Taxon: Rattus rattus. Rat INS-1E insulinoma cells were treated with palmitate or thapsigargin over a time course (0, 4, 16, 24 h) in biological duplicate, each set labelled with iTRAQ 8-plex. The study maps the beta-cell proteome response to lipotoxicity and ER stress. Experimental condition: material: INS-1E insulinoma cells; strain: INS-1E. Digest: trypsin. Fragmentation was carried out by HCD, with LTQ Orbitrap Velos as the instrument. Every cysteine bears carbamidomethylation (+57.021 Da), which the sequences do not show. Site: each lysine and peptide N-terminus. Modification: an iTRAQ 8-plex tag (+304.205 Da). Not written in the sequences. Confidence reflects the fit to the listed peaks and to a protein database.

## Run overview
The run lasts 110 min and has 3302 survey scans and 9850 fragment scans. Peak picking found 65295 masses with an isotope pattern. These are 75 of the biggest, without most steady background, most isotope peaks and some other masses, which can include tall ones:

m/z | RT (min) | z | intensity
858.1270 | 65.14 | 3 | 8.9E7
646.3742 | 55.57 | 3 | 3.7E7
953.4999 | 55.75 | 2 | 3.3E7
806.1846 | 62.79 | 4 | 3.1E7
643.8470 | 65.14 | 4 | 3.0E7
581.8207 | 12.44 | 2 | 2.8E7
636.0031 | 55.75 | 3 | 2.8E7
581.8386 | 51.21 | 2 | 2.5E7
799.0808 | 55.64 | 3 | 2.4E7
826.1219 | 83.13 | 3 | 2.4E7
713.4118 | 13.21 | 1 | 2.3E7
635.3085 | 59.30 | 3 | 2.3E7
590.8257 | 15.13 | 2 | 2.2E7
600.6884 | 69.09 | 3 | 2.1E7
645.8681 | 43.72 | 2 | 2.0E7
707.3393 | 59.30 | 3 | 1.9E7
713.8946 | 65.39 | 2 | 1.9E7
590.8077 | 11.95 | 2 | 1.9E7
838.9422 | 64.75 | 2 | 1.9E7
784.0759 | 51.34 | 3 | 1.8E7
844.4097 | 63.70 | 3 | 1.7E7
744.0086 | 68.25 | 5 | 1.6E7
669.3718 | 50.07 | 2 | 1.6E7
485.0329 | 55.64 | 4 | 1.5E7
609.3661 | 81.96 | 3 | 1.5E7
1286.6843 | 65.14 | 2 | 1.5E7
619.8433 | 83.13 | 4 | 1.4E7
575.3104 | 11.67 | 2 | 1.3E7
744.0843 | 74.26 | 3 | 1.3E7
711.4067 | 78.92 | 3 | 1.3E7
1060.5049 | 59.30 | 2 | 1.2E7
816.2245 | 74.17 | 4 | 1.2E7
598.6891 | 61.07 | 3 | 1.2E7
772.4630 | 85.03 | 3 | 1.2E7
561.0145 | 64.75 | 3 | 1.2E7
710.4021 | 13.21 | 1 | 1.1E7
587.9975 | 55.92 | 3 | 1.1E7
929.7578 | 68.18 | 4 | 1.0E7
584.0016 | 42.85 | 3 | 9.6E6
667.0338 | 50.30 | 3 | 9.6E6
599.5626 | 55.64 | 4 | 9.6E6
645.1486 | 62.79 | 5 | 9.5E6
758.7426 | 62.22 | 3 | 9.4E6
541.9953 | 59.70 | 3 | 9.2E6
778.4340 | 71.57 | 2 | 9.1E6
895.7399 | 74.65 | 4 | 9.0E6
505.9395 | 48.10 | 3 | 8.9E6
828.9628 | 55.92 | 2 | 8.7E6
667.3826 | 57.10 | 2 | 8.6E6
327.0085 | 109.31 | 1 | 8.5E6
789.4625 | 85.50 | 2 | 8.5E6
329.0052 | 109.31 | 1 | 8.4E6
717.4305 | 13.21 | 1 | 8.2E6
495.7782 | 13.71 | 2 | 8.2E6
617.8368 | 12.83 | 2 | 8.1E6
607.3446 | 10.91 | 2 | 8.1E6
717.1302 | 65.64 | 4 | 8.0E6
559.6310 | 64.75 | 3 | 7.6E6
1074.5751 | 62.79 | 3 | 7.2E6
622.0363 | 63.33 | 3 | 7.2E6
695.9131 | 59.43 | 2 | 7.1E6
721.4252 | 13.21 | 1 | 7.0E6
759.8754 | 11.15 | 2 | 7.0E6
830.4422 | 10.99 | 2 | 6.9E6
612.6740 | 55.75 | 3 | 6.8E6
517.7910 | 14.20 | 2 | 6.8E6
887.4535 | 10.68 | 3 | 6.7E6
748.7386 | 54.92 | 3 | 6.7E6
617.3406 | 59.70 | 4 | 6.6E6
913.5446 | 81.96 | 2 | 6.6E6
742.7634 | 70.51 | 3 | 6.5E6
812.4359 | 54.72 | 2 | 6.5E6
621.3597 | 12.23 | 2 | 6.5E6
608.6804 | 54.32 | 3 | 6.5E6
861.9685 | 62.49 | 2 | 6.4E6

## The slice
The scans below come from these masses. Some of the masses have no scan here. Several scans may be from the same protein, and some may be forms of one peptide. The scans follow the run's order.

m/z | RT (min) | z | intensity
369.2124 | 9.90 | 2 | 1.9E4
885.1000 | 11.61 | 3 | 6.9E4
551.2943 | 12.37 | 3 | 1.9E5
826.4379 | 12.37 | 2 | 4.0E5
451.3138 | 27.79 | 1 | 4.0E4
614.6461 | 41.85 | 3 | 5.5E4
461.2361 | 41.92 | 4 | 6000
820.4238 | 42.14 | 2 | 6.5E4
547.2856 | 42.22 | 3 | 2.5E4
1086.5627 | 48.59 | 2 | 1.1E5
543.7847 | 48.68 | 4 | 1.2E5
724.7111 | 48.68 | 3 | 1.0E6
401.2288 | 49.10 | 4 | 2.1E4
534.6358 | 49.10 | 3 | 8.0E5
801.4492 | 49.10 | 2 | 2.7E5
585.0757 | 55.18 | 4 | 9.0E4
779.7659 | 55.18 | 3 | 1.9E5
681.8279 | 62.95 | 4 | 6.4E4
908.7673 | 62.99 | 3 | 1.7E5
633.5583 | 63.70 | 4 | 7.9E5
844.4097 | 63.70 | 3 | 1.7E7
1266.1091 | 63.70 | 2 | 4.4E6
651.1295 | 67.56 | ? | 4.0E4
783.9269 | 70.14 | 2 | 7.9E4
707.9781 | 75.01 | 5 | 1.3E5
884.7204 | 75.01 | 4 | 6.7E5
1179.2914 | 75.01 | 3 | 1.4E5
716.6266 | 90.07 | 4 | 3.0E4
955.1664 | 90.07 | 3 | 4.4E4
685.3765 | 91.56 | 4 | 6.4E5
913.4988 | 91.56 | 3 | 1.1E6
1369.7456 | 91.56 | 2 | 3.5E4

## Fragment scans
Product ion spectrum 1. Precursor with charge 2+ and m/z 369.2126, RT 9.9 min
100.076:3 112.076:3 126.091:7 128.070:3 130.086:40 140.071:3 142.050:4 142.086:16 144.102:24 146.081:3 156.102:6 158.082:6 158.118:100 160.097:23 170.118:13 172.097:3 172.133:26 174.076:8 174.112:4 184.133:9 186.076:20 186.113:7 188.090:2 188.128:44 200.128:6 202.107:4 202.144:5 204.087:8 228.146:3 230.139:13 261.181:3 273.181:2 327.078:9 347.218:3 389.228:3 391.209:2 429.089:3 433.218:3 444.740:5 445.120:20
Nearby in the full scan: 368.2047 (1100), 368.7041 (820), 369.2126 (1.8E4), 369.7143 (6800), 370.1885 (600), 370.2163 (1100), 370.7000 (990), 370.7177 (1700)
Peptide call: not identified

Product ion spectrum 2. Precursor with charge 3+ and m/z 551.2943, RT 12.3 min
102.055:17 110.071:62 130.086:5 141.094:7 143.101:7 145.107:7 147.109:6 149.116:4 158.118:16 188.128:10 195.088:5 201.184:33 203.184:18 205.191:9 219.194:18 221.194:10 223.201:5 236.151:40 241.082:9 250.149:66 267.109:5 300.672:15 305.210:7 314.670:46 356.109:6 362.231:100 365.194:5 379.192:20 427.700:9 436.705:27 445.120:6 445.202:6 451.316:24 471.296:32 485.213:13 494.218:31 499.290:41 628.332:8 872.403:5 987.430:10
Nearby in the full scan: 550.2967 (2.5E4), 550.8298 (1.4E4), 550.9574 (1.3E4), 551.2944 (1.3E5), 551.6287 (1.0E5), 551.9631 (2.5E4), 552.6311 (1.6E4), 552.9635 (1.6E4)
Peptide call: GHEEDDITK - near certain
From: Wolframin ER transmembrane glycoprotein (Wfs1, E9PT53, Rattus norvegicus)
Fragment assignments: 451.316: y(1) +K, 362.231: b(1) +G, 499.290: b(2) +H, 250.149: b(2)^2+, 628.332: b(3) +E, 314.670: b(3)^2+, 379.192: b(4)^2+ +E, 872.403: b(5) +D, 436.705: b(5)^2+, 987.430: b(6) +D, 494.218: b(6)^2+, 427.700: b(5)-18^2+, 485.213: b(6)-18^2+, 471.296: a(2), 267.109: int(HE), 102.055: immonium E, 110.071: immonium H, 305.210: intact tag

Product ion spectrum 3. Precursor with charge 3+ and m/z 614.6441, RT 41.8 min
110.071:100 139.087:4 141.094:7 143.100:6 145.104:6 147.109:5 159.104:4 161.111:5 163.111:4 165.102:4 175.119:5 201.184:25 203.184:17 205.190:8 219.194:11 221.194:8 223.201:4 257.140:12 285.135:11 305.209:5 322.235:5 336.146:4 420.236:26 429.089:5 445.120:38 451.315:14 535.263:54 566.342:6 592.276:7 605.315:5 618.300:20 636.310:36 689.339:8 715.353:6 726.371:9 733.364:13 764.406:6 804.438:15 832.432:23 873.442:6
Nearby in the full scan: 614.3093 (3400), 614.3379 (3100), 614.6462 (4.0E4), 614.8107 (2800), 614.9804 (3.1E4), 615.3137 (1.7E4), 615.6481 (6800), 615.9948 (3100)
Peptide call: DDTPVHFCDK - very likely
From: E3 ubiquitin-protein ligase Hakai (Cbll1, A0ABK0LJ47, Rattus norvegicus)
Fragment assignments: 451.315: y(1) +K, 566.342: y(2) +D, 726.371: y(3) +C, 873.442: y(4) +F, 420.236: b(1) +D, 535.263: b(2) +D, 636.310: b(3) +T, 733.364: b(4) +P, 832.432: b(5) +V, 618.300: b(3)-18, 715.353: b(4)-18, 804.438: a(5), 257.140: int(HF-28), 285.135: int(HF), 110.071: immonium H, 305.209: intact tag

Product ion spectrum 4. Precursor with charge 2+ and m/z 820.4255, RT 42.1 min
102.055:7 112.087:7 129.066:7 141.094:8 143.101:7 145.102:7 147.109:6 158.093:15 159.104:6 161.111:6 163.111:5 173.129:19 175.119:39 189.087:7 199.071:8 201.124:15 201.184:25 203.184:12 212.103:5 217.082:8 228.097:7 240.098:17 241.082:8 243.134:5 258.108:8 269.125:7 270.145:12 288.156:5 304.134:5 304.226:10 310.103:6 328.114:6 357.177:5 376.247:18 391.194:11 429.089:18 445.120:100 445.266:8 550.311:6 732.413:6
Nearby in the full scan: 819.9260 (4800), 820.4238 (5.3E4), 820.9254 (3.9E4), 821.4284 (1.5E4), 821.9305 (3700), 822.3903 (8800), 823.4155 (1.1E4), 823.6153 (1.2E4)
Peptide call: ASSLSLEQESER - very likely
From: Condensin-2 complex subunit D3 (Ncapd3, A0A140UHX3, Rattus norvegicus)
Fragment assignments: 175.119: y(1) +R, 391.194: y(3) +SE, 376.247: b(1) +A, 550.311: b(3) +SS, 158.093: y(1)-17, 445.266: b(2)-18, 732.413: b(5)-18, 270.145: int(SSL-18), 288.156: int(SSL), 102.055: immonium E, 112.087: immonium R-17

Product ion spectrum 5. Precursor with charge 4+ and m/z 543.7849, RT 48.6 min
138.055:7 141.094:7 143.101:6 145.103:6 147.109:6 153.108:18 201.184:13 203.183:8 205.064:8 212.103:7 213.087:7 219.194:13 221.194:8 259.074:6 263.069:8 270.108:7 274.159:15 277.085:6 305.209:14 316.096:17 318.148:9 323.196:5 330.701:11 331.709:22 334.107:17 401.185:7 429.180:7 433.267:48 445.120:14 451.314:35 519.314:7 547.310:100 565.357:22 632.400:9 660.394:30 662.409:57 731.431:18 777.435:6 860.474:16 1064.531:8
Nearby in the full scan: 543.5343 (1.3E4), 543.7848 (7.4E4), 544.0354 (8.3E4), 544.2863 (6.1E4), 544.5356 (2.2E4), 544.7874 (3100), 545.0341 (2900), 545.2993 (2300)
Peptide call: QNLAEM[Oxidation]GLAM[Oxidation]DPNK - near certain
From: Nucleolar protein 16 (Nop16, Q1RP77, Rattus norvegicus)
Fragment assignments: 451.314: y(1) +K, 565.357: y(2) +N, 662.409: y(3) +P, 331.709: y(3)^2+, 777.435: y(4) +D, 433.267: b(1) +Q, 547.310: b(2) +N, 660.394: b(3) +L, 731.431: b(4) +A, 860.474: b(5) +E, 1064.531: b(7) +M[Oxidation]G, 323.196: y(3)-17^2+, 519.314: a(2), 632.400: a(3), 205.064: int(M[Oxidation]G), 212.103: int(PN), 213.087: int(DP), 259.074: int(EM[Oxidation]-18), 263.069: int(M[Oxidation]D), 277.085: int(EM[Oxidation]), 316.096: int(EM[Oxidation]G-18), 318.148: int(M[Oxidation]GL), 334.107: int(EM[Oxidation]G), 305.209: intact tag

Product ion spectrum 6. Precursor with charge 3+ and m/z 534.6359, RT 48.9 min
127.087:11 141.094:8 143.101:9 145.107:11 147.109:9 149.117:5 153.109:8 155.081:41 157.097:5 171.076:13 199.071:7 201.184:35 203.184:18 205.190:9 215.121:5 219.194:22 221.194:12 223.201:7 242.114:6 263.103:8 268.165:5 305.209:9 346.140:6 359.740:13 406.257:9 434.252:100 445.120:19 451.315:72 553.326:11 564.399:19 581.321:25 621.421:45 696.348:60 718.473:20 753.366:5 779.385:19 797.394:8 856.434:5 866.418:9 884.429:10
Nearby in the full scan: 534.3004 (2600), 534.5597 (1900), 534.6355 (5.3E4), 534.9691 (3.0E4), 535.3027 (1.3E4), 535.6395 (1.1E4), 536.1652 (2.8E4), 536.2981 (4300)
Peptide call: EFDTSPGLK - near certain
From: ARFGEF family member 3 (Arfgef3, A0A8I5ZMK5, Rattus norvegicus)
Fragment assignments: 451.315: y(1) +K, 564.399: y(2) +L, 621.421: y(3) +G, 718.473: y(4) +P, 359.740: y(4)^2+, 434.252: b(1) +E, 581.321: b(2) +F, 696.348: b(3) +D, 797.394: b(4) +T, 884.429: b(5) +S, 779.385: b(4)-18, 866.418: b(5)-18, 406.257: a(1), 553.326: a(2), 856.434: a(5), 127.087: int(PG-28), 155.081: int(PG), 242.114: int(SPG), 263.103: int(FD), 268.165: int(PGL), 305.209: intact tag

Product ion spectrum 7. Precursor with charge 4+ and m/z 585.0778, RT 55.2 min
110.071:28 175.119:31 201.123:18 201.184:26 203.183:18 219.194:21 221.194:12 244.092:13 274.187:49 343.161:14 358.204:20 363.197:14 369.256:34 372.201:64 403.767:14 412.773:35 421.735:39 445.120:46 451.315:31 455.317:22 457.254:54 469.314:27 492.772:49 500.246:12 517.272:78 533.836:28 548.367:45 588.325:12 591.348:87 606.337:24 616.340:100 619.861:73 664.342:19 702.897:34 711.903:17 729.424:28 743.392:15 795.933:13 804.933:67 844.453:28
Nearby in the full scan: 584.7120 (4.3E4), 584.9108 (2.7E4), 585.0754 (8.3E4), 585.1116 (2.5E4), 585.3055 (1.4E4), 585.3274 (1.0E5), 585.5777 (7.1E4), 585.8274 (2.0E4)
Peptide call: KSIEDGPSADIVNEVR - near certain
From: AT hook containing transcription factor 1 (Ahctf1, A0A0G2K160, Rattus norvegicus)
Fragment assignments: 175.119: y(1) +R, 274.187: y(2) +V, 517.272: y(4) +NE, 616.340: y(5) +V, 729.424: y(6) +I, 844.453: y(7) +D, 369.256: b(1)^2+ +K, 412.773: b(2)^2+ +S, 469.314: b(3)^2+ +I, 533.836: b(4)^2+ +E, 591.348: b(5)^2+ +D, 619.861: b(6)^2+ +G, 711.903: b(8)^2+ +PS, 804.933: b(10)^2+ +AD, 500.246: y(4)-17, 403.767: b(2)-18^2+, 702.897: b(8)-18^2+, 795.933: b(10)-18^2+, 201.123: int(SI), 244.092: int(NE), 343.161: int(VNE)

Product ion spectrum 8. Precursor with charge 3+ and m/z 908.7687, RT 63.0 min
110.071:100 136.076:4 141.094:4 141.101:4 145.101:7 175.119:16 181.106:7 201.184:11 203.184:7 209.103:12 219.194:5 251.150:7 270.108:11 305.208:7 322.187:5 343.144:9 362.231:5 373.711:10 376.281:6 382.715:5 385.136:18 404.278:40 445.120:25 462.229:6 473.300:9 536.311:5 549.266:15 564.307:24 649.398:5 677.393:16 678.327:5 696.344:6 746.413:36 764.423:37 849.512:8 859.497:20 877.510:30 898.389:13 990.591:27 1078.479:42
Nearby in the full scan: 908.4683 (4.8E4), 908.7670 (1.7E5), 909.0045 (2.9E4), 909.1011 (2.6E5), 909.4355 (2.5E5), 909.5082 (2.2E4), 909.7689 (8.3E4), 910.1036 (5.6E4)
Peptide call: VCISILHAPGDDPM[Oxidation]GYESSAER - near certain
From: Ubiquitin-conjugating enzyme E2G 2 (Ube2g2, B2RYD0, Rattus norvegicus)
Fragment assignments: 175.119: y(1) +R, 462.229: y(4) +SAE, 549.266: y(5) +S, 898.389: y(8) +GYE, 404.278: b(1) +V, 564.307: b(2) +C, 677.393: b(3) +I, 764.423: b(4) +S, 877.510: b(5) +I, 990.591: b(6) +L, 1078.479: y(10)-64, 746.413: b(4)-18, 859.497: b(5)-18, 376.281: a(1), 536.311: a(2), 649.398: a(3), 849.512: a(5), 181.106: int(HA-28), 209.103: int(HA), 251.150: int(LH), 270.108: int(PGD), 322.187: int(LHA), 385.136: int(PGDD), 110.071: immonium H, 136.076: immonium Y, 305.208: intact tag

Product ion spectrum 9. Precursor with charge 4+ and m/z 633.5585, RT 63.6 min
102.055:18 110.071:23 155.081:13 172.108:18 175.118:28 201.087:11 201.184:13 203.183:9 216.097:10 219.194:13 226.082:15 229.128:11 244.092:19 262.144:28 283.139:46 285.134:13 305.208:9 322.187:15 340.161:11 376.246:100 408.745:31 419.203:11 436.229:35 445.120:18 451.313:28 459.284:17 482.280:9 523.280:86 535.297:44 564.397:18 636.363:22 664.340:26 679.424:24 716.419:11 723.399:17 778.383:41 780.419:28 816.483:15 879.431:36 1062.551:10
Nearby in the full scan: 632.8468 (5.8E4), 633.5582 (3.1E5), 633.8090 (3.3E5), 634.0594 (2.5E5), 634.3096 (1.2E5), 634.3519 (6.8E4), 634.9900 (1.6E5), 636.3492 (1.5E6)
Peptide call: AM[Oxidation]LSGPGQFAENETNEVNFR - near certain
From: Elongin-C (Eloc, P83941, Rattus norvegicus)
Fragment assignments: 175.118: y(1) +R, 322.187: y(2) +F, 436.229: y(3) +N, 535.297: y(4) +V, 664.340: y(5) +E, 778.383: y(6) +N, 879.431: y(7) +T, 376.246: b(1) +A, 523.280: b(2) +M[Oxidation], 636.363: b(3) +L, 723.399: b(4) +S, 780.419: b(5) +G, 1062.551: b(8) +PGQ, 419.203: y(3)-17, 459.284: b(2)-64, 716.419: b(5)-64, 155.081: int(GP), 201.087: int(AE), 216.097: int(TN), 226.082: int(EN-18), 244.092: int(EN), 283.139: int(PGQ), 340.161: int(GPGQ), 102.055: immonium E, 305.208: intact tag

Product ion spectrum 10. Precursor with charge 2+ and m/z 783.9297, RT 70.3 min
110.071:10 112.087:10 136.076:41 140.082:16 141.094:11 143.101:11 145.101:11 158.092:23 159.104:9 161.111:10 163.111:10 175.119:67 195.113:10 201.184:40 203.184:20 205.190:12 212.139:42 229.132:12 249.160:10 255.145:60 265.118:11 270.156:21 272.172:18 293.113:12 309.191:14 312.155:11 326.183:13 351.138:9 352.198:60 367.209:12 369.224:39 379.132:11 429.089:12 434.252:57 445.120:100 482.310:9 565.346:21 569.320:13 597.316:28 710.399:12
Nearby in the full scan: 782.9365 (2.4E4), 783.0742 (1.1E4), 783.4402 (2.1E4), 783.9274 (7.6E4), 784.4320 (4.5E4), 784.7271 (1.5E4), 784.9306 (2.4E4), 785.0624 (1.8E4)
Peptide call: EYLLDM[Oxidation]IPPR - near certain
From: GATA zinc finger domain containing 2B (Gatad2b, A0A0G2JZR6, Rattus norvegicus)
Fragment assignments: 175.119: y(1) +R, 272.172: y(2) +P, 369.224: y(3) +P, 482.310: y(4) +I, 434.252: b(1) +E, 597.316: b(2) +Y, 710.399: b(3) +L, 158.092: y(1)-17, 255.145: y(2)-17, 352.198: y(3)-17, 565.346: y(5)-64, 569.320: a(2), 195.113: int(PP), 112.087: immonium R-17, 136.076: immonium Y

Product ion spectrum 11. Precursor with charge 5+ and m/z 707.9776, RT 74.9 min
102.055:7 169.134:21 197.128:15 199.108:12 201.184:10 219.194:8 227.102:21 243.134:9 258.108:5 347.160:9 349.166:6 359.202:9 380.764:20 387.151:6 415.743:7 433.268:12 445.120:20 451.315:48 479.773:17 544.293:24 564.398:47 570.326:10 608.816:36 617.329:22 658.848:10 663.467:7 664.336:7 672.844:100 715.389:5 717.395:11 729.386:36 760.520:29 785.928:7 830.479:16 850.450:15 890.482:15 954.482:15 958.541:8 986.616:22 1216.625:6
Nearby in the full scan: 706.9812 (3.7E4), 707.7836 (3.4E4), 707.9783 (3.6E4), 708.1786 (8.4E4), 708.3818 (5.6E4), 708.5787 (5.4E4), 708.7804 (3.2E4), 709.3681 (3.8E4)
Peptide call: QHFIQEEQILEIDCTM[Oxidation]LTPEPVLK - near certain
From: Glycine--tRNA ligase (Gars1, Q5I0G4, Rattus norvegicus)
Fragment assignments: 451.315: y(1) +K, 564.398: y(2) +L, 663.467: y(3) +V, 760.520: y(4) +P, 380.764: y(4)^2+, 986.616: y(6) +PE, 433.268: b(1) +Q, 570.326: b(2) +H, 717.395: b(3) +F, 359.202: b(3)^2+, 830.479: b(4) +I, 415.743: b(4)^2+, 958.541: b(5) +Q, 479.773: b(5)^2+, 544.293: b(6)^2+ +E, 1216.625: b(7) +E, 608.816: b(7)^2+, 672.844: b(8)^2+ +Q, 729.386: b(9)^2+ +I, 785.928: b(10)^2+ +L, 850.450: b(11)^2+ +E, 664.336: b(8)-17^2+, 169.134: int(PV-28), 197.128: int(PV), 199.108: int(TP), 227.102: int(PE), 243.134: int(LE), 258.108: int(QE), 387.151: int(QEE), 102.055: immonium E

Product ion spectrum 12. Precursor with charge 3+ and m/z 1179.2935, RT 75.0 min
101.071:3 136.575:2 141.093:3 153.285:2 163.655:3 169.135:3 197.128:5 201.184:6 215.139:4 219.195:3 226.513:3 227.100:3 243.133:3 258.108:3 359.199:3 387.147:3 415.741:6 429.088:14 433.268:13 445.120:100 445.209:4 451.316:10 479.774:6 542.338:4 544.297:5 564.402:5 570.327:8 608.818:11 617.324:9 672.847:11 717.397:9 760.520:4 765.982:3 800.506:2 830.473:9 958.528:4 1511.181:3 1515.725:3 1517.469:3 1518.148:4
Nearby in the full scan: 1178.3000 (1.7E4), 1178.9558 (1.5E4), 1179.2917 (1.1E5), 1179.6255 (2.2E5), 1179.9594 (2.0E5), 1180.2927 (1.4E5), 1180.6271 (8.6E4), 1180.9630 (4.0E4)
The same neutral mass as scan 11, in a different charge state and at about the same time. Shared peaks include scan 11's b(5), b(5)^2+, b(6)^2+, b(7)^2+, b(8)^2+, y(1), y(2) and y(4).
Peptide call: QHFIQEEQILEIDCTM[Oxidation]LTPEPVLK - very likely
From: Glycine--tRNA ligase (Gars1, Q5I0G4, Rattus norvegicus)
Fragment assignments: 451.316: y(1) +K, 564.402: y(2) +L, 760.520: y(4) +PV, 433.268: b(1) +Q, 570.327: b(2) +H, 717.397: b(3) +F, 359.199: b(3)^2+, 830.473: b(4) +I, 415.741: b(4)^2+, 958.528: b(5) +Q, 479.774: b(5)^2+, 544.297: b(6)^2+ +E, 608.818: b(7)^2+ +E, 672.847: b(8)^2+ +Q, 542.338: a(2), 387.147: int(QEE), 101.071: immonium Q

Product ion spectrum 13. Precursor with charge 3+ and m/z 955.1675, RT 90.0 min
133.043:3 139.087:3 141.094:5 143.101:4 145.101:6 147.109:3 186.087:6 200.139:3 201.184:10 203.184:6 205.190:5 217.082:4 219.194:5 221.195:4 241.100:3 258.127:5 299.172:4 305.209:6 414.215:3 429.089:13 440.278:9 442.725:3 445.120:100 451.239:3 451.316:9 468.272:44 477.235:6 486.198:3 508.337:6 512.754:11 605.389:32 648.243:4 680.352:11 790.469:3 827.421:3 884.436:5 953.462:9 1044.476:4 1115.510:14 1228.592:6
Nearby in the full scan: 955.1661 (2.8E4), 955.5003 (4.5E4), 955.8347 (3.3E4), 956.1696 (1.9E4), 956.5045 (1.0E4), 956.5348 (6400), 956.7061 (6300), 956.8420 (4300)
Peptide call: YPDFGCALLANLFASEGQPGK - near certain
From: Ester hydrolase C11orf54 homolog (Q5U2Q3, Rattus norvegicus)
Fragment assignments: 451.316: y(1) +K, 508.337: y(2) +G, 605.389: y(3) +P, 790.469: y(5) +GQ, 468.272: b(1) +Y, 680.352: b(3) +PD, 827.421: b(4) +F, 884.436: b(5) +G, 1044.476: b(6) +C, 1115.510: b(7) +A, 1228.592: b(8) +L, 440.278: a(1), 299.172: int(LAN), 648.243: int(PDFGCA), 133.043: immonium C(cam), 305.209: intact tag

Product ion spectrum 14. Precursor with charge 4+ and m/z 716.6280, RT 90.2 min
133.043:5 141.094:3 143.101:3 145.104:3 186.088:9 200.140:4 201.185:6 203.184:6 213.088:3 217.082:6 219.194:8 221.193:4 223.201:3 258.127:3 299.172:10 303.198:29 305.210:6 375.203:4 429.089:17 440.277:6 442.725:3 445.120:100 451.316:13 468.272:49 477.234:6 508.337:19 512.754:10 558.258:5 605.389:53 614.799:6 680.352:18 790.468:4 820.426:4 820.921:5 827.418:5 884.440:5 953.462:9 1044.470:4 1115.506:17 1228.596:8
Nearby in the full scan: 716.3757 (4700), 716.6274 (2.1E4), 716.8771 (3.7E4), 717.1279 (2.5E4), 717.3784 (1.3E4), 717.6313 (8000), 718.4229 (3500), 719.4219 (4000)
Same neutral mass as scan 13, in a different charge state and at about the same time. The peaks in common include scan 13's b(5), b(6), b(7), b(8), y(1), y(2), y(3) and y(5).
Peptide call: YPDFGCALLANLFASEGQPGK - near certain
From: Ester hydrolase C11orf54 homolog (Q5U2Q3, Rattus norvegicus)
Fragment assignments: 451.316: y(1) +K, 508.337: y(2) +G, 605.389: y(3) +P, 303.198: y(3)^2+, 790.468: y(5) +GQ, 468.272: b(1) +Y, 680.352: b(3) +PD, 827.418: b(4) +F, 884.440: b(5) +G, 1044.470: b(6) +C, 1115.506: b(7) +A, 1228.596: b(8) +L, 440.277: a(1), 186.088: int(AN), 213.088: int(PD), 217.082: int(SE), 299.172: int(LAN), 375.203: int(NLF), 133.043: immonium C(cam), 305.210: intact tag

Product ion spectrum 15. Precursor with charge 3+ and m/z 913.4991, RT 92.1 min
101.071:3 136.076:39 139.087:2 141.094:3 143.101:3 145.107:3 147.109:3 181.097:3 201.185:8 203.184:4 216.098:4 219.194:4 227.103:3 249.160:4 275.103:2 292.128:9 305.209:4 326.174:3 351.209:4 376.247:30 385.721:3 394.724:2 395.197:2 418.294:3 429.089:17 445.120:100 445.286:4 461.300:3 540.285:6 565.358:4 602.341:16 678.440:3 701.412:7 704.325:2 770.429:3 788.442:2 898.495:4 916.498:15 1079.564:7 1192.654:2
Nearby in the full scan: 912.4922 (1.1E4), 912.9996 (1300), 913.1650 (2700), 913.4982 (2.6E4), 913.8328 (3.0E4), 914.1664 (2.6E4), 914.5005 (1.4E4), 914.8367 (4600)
Peptide call: APEVSQYIYQVYDSILKN - near certain
From: AP-2 complex subunit beta (Ap2b1, P62944, Rattus norvegicus)
Fragment assignments: 565.358: y(2) +KN, 678.440: y(3) +L, 376.247: b(1) +A, 602.341: b(3) +PE, 701.412: b(4) +V, 788.442: b(5) +S, 916.498: b(6) +Q, 1079.564: b(7) +Y, 1192.654: b(8) +I, 770.429: b(5)-18, 898.495: b(6)-18, 326.174: int(PEV), 704.325: int(PEVSQY), 101.071: immonium Q, 136.076: immonium Y, 305.209: intact tag

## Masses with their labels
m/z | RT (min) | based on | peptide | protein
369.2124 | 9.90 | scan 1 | not assigned | -
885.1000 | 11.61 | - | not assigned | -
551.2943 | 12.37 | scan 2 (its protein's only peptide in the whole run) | GHEEDDITK | Wfs1 (rests on one peptide)
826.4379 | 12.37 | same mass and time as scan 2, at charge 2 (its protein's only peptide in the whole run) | GHEEDDITK | Wfs1 (rests on one peptide)
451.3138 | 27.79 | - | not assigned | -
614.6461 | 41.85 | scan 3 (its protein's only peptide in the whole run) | DDTPVHFCDK | Cbll1 (rests on one peptide)
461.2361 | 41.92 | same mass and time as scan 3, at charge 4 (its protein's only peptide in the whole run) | DDTPVHFCDK | Cbll1 (rests on one peptide)
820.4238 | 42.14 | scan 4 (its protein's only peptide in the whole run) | ASSLSLEQESER | Ncapd3 (rests on one peptide)
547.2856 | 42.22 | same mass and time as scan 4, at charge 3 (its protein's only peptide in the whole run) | ASSLSLEQESER | Ncapd3 (rests on one peptide)
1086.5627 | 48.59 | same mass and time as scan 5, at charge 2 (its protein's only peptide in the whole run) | QNLAEM[Oxidation]GLAM[Oxidation]DPNK | Nop16 (rests on one peptide)
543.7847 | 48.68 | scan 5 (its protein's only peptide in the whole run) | QNLAEM[Oxidation]GLAM[Oxidation]DPNK | Nop16 (rests on one peptide)
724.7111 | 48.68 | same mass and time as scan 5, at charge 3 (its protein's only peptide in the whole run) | QNLAEM[Oxidation]GLAM[Oxidation]DPNK | Nop16 (rests on one peptide)
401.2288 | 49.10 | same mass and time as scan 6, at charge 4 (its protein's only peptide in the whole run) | EFDTSPGLK | Arfgef3 (rests on one peptide)
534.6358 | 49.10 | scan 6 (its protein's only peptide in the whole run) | EFDTSPGLK | Arfgef3 (rests on one peptide)
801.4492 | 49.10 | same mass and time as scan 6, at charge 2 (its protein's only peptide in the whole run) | EFDTSPGLK | Arfgef3 (rests on one peptide)
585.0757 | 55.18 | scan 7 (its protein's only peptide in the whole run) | KSIEDGPSADIVNEVR | Ahctf1 (rests on one peptide)
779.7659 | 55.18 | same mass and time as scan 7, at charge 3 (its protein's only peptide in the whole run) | KSIEDGPSADIVNEVR | Ahctf1 (rests on one peptide)
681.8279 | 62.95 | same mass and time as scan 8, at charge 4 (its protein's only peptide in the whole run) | VCISILHAPGDDPM[Oxidation]GYESSAER | Ube2g2 (rests on one peptide)
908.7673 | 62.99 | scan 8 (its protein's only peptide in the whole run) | VCISILHAPGDDPM[Oxidation]GYESSAER | Ube2g2 (rests on one peptide)
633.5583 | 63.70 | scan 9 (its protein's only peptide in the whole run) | AM[Oxidation]LSGPGQFAENETNEVNFR | Eloc (rests on one peptide)
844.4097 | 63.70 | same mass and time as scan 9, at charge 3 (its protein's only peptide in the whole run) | AM[Oxidation]LSGPGQFAENETNEVNFR | Eloc (rests on one peptide)
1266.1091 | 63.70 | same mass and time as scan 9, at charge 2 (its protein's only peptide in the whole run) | AM[Oxidation]LSGPGQFAENETNEVNFR | Eloc (rests on one peptide)
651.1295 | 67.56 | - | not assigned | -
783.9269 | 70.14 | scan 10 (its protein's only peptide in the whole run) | EYLLDM[Oxidation]IPPR | Gatad2b (rests on one peptide)
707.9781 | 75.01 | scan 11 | QHFIQEEQILEIDCTM[Oxidation]LTPEPVLK | Gars1
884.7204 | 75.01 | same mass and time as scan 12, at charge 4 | QHFIQEEQILEIDCTM[Oxidation]LTPEPVLK | Gars1
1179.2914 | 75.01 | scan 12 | QHFIQEEQILEIDCTM[Oxidation]LTPEPVLK | Gars1
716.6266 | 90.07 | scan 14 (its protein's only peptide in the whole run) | YPDFGCALLANLFASEGQPGK | Ester hydrolase C11orf54 homolog (Q5U2Q3) (rests on one peptide)
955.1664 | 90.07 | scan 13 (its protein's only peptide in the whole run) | YPDFGCALLANLFASEGQPGK | Ester hydrolase C11orf54 homolog (Q5U2Q3) (rests on one peptide)
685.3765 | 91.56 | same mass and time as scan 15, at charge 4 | APEVSQYIYQVYDSILKN | Ap2b1
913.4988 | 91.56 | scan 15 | APEVSQYIYQVYDSILKN | Ap2b1
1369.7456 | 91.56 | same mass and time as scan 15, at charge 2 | APEVSQYIYQVYDSILKN | Ap2b1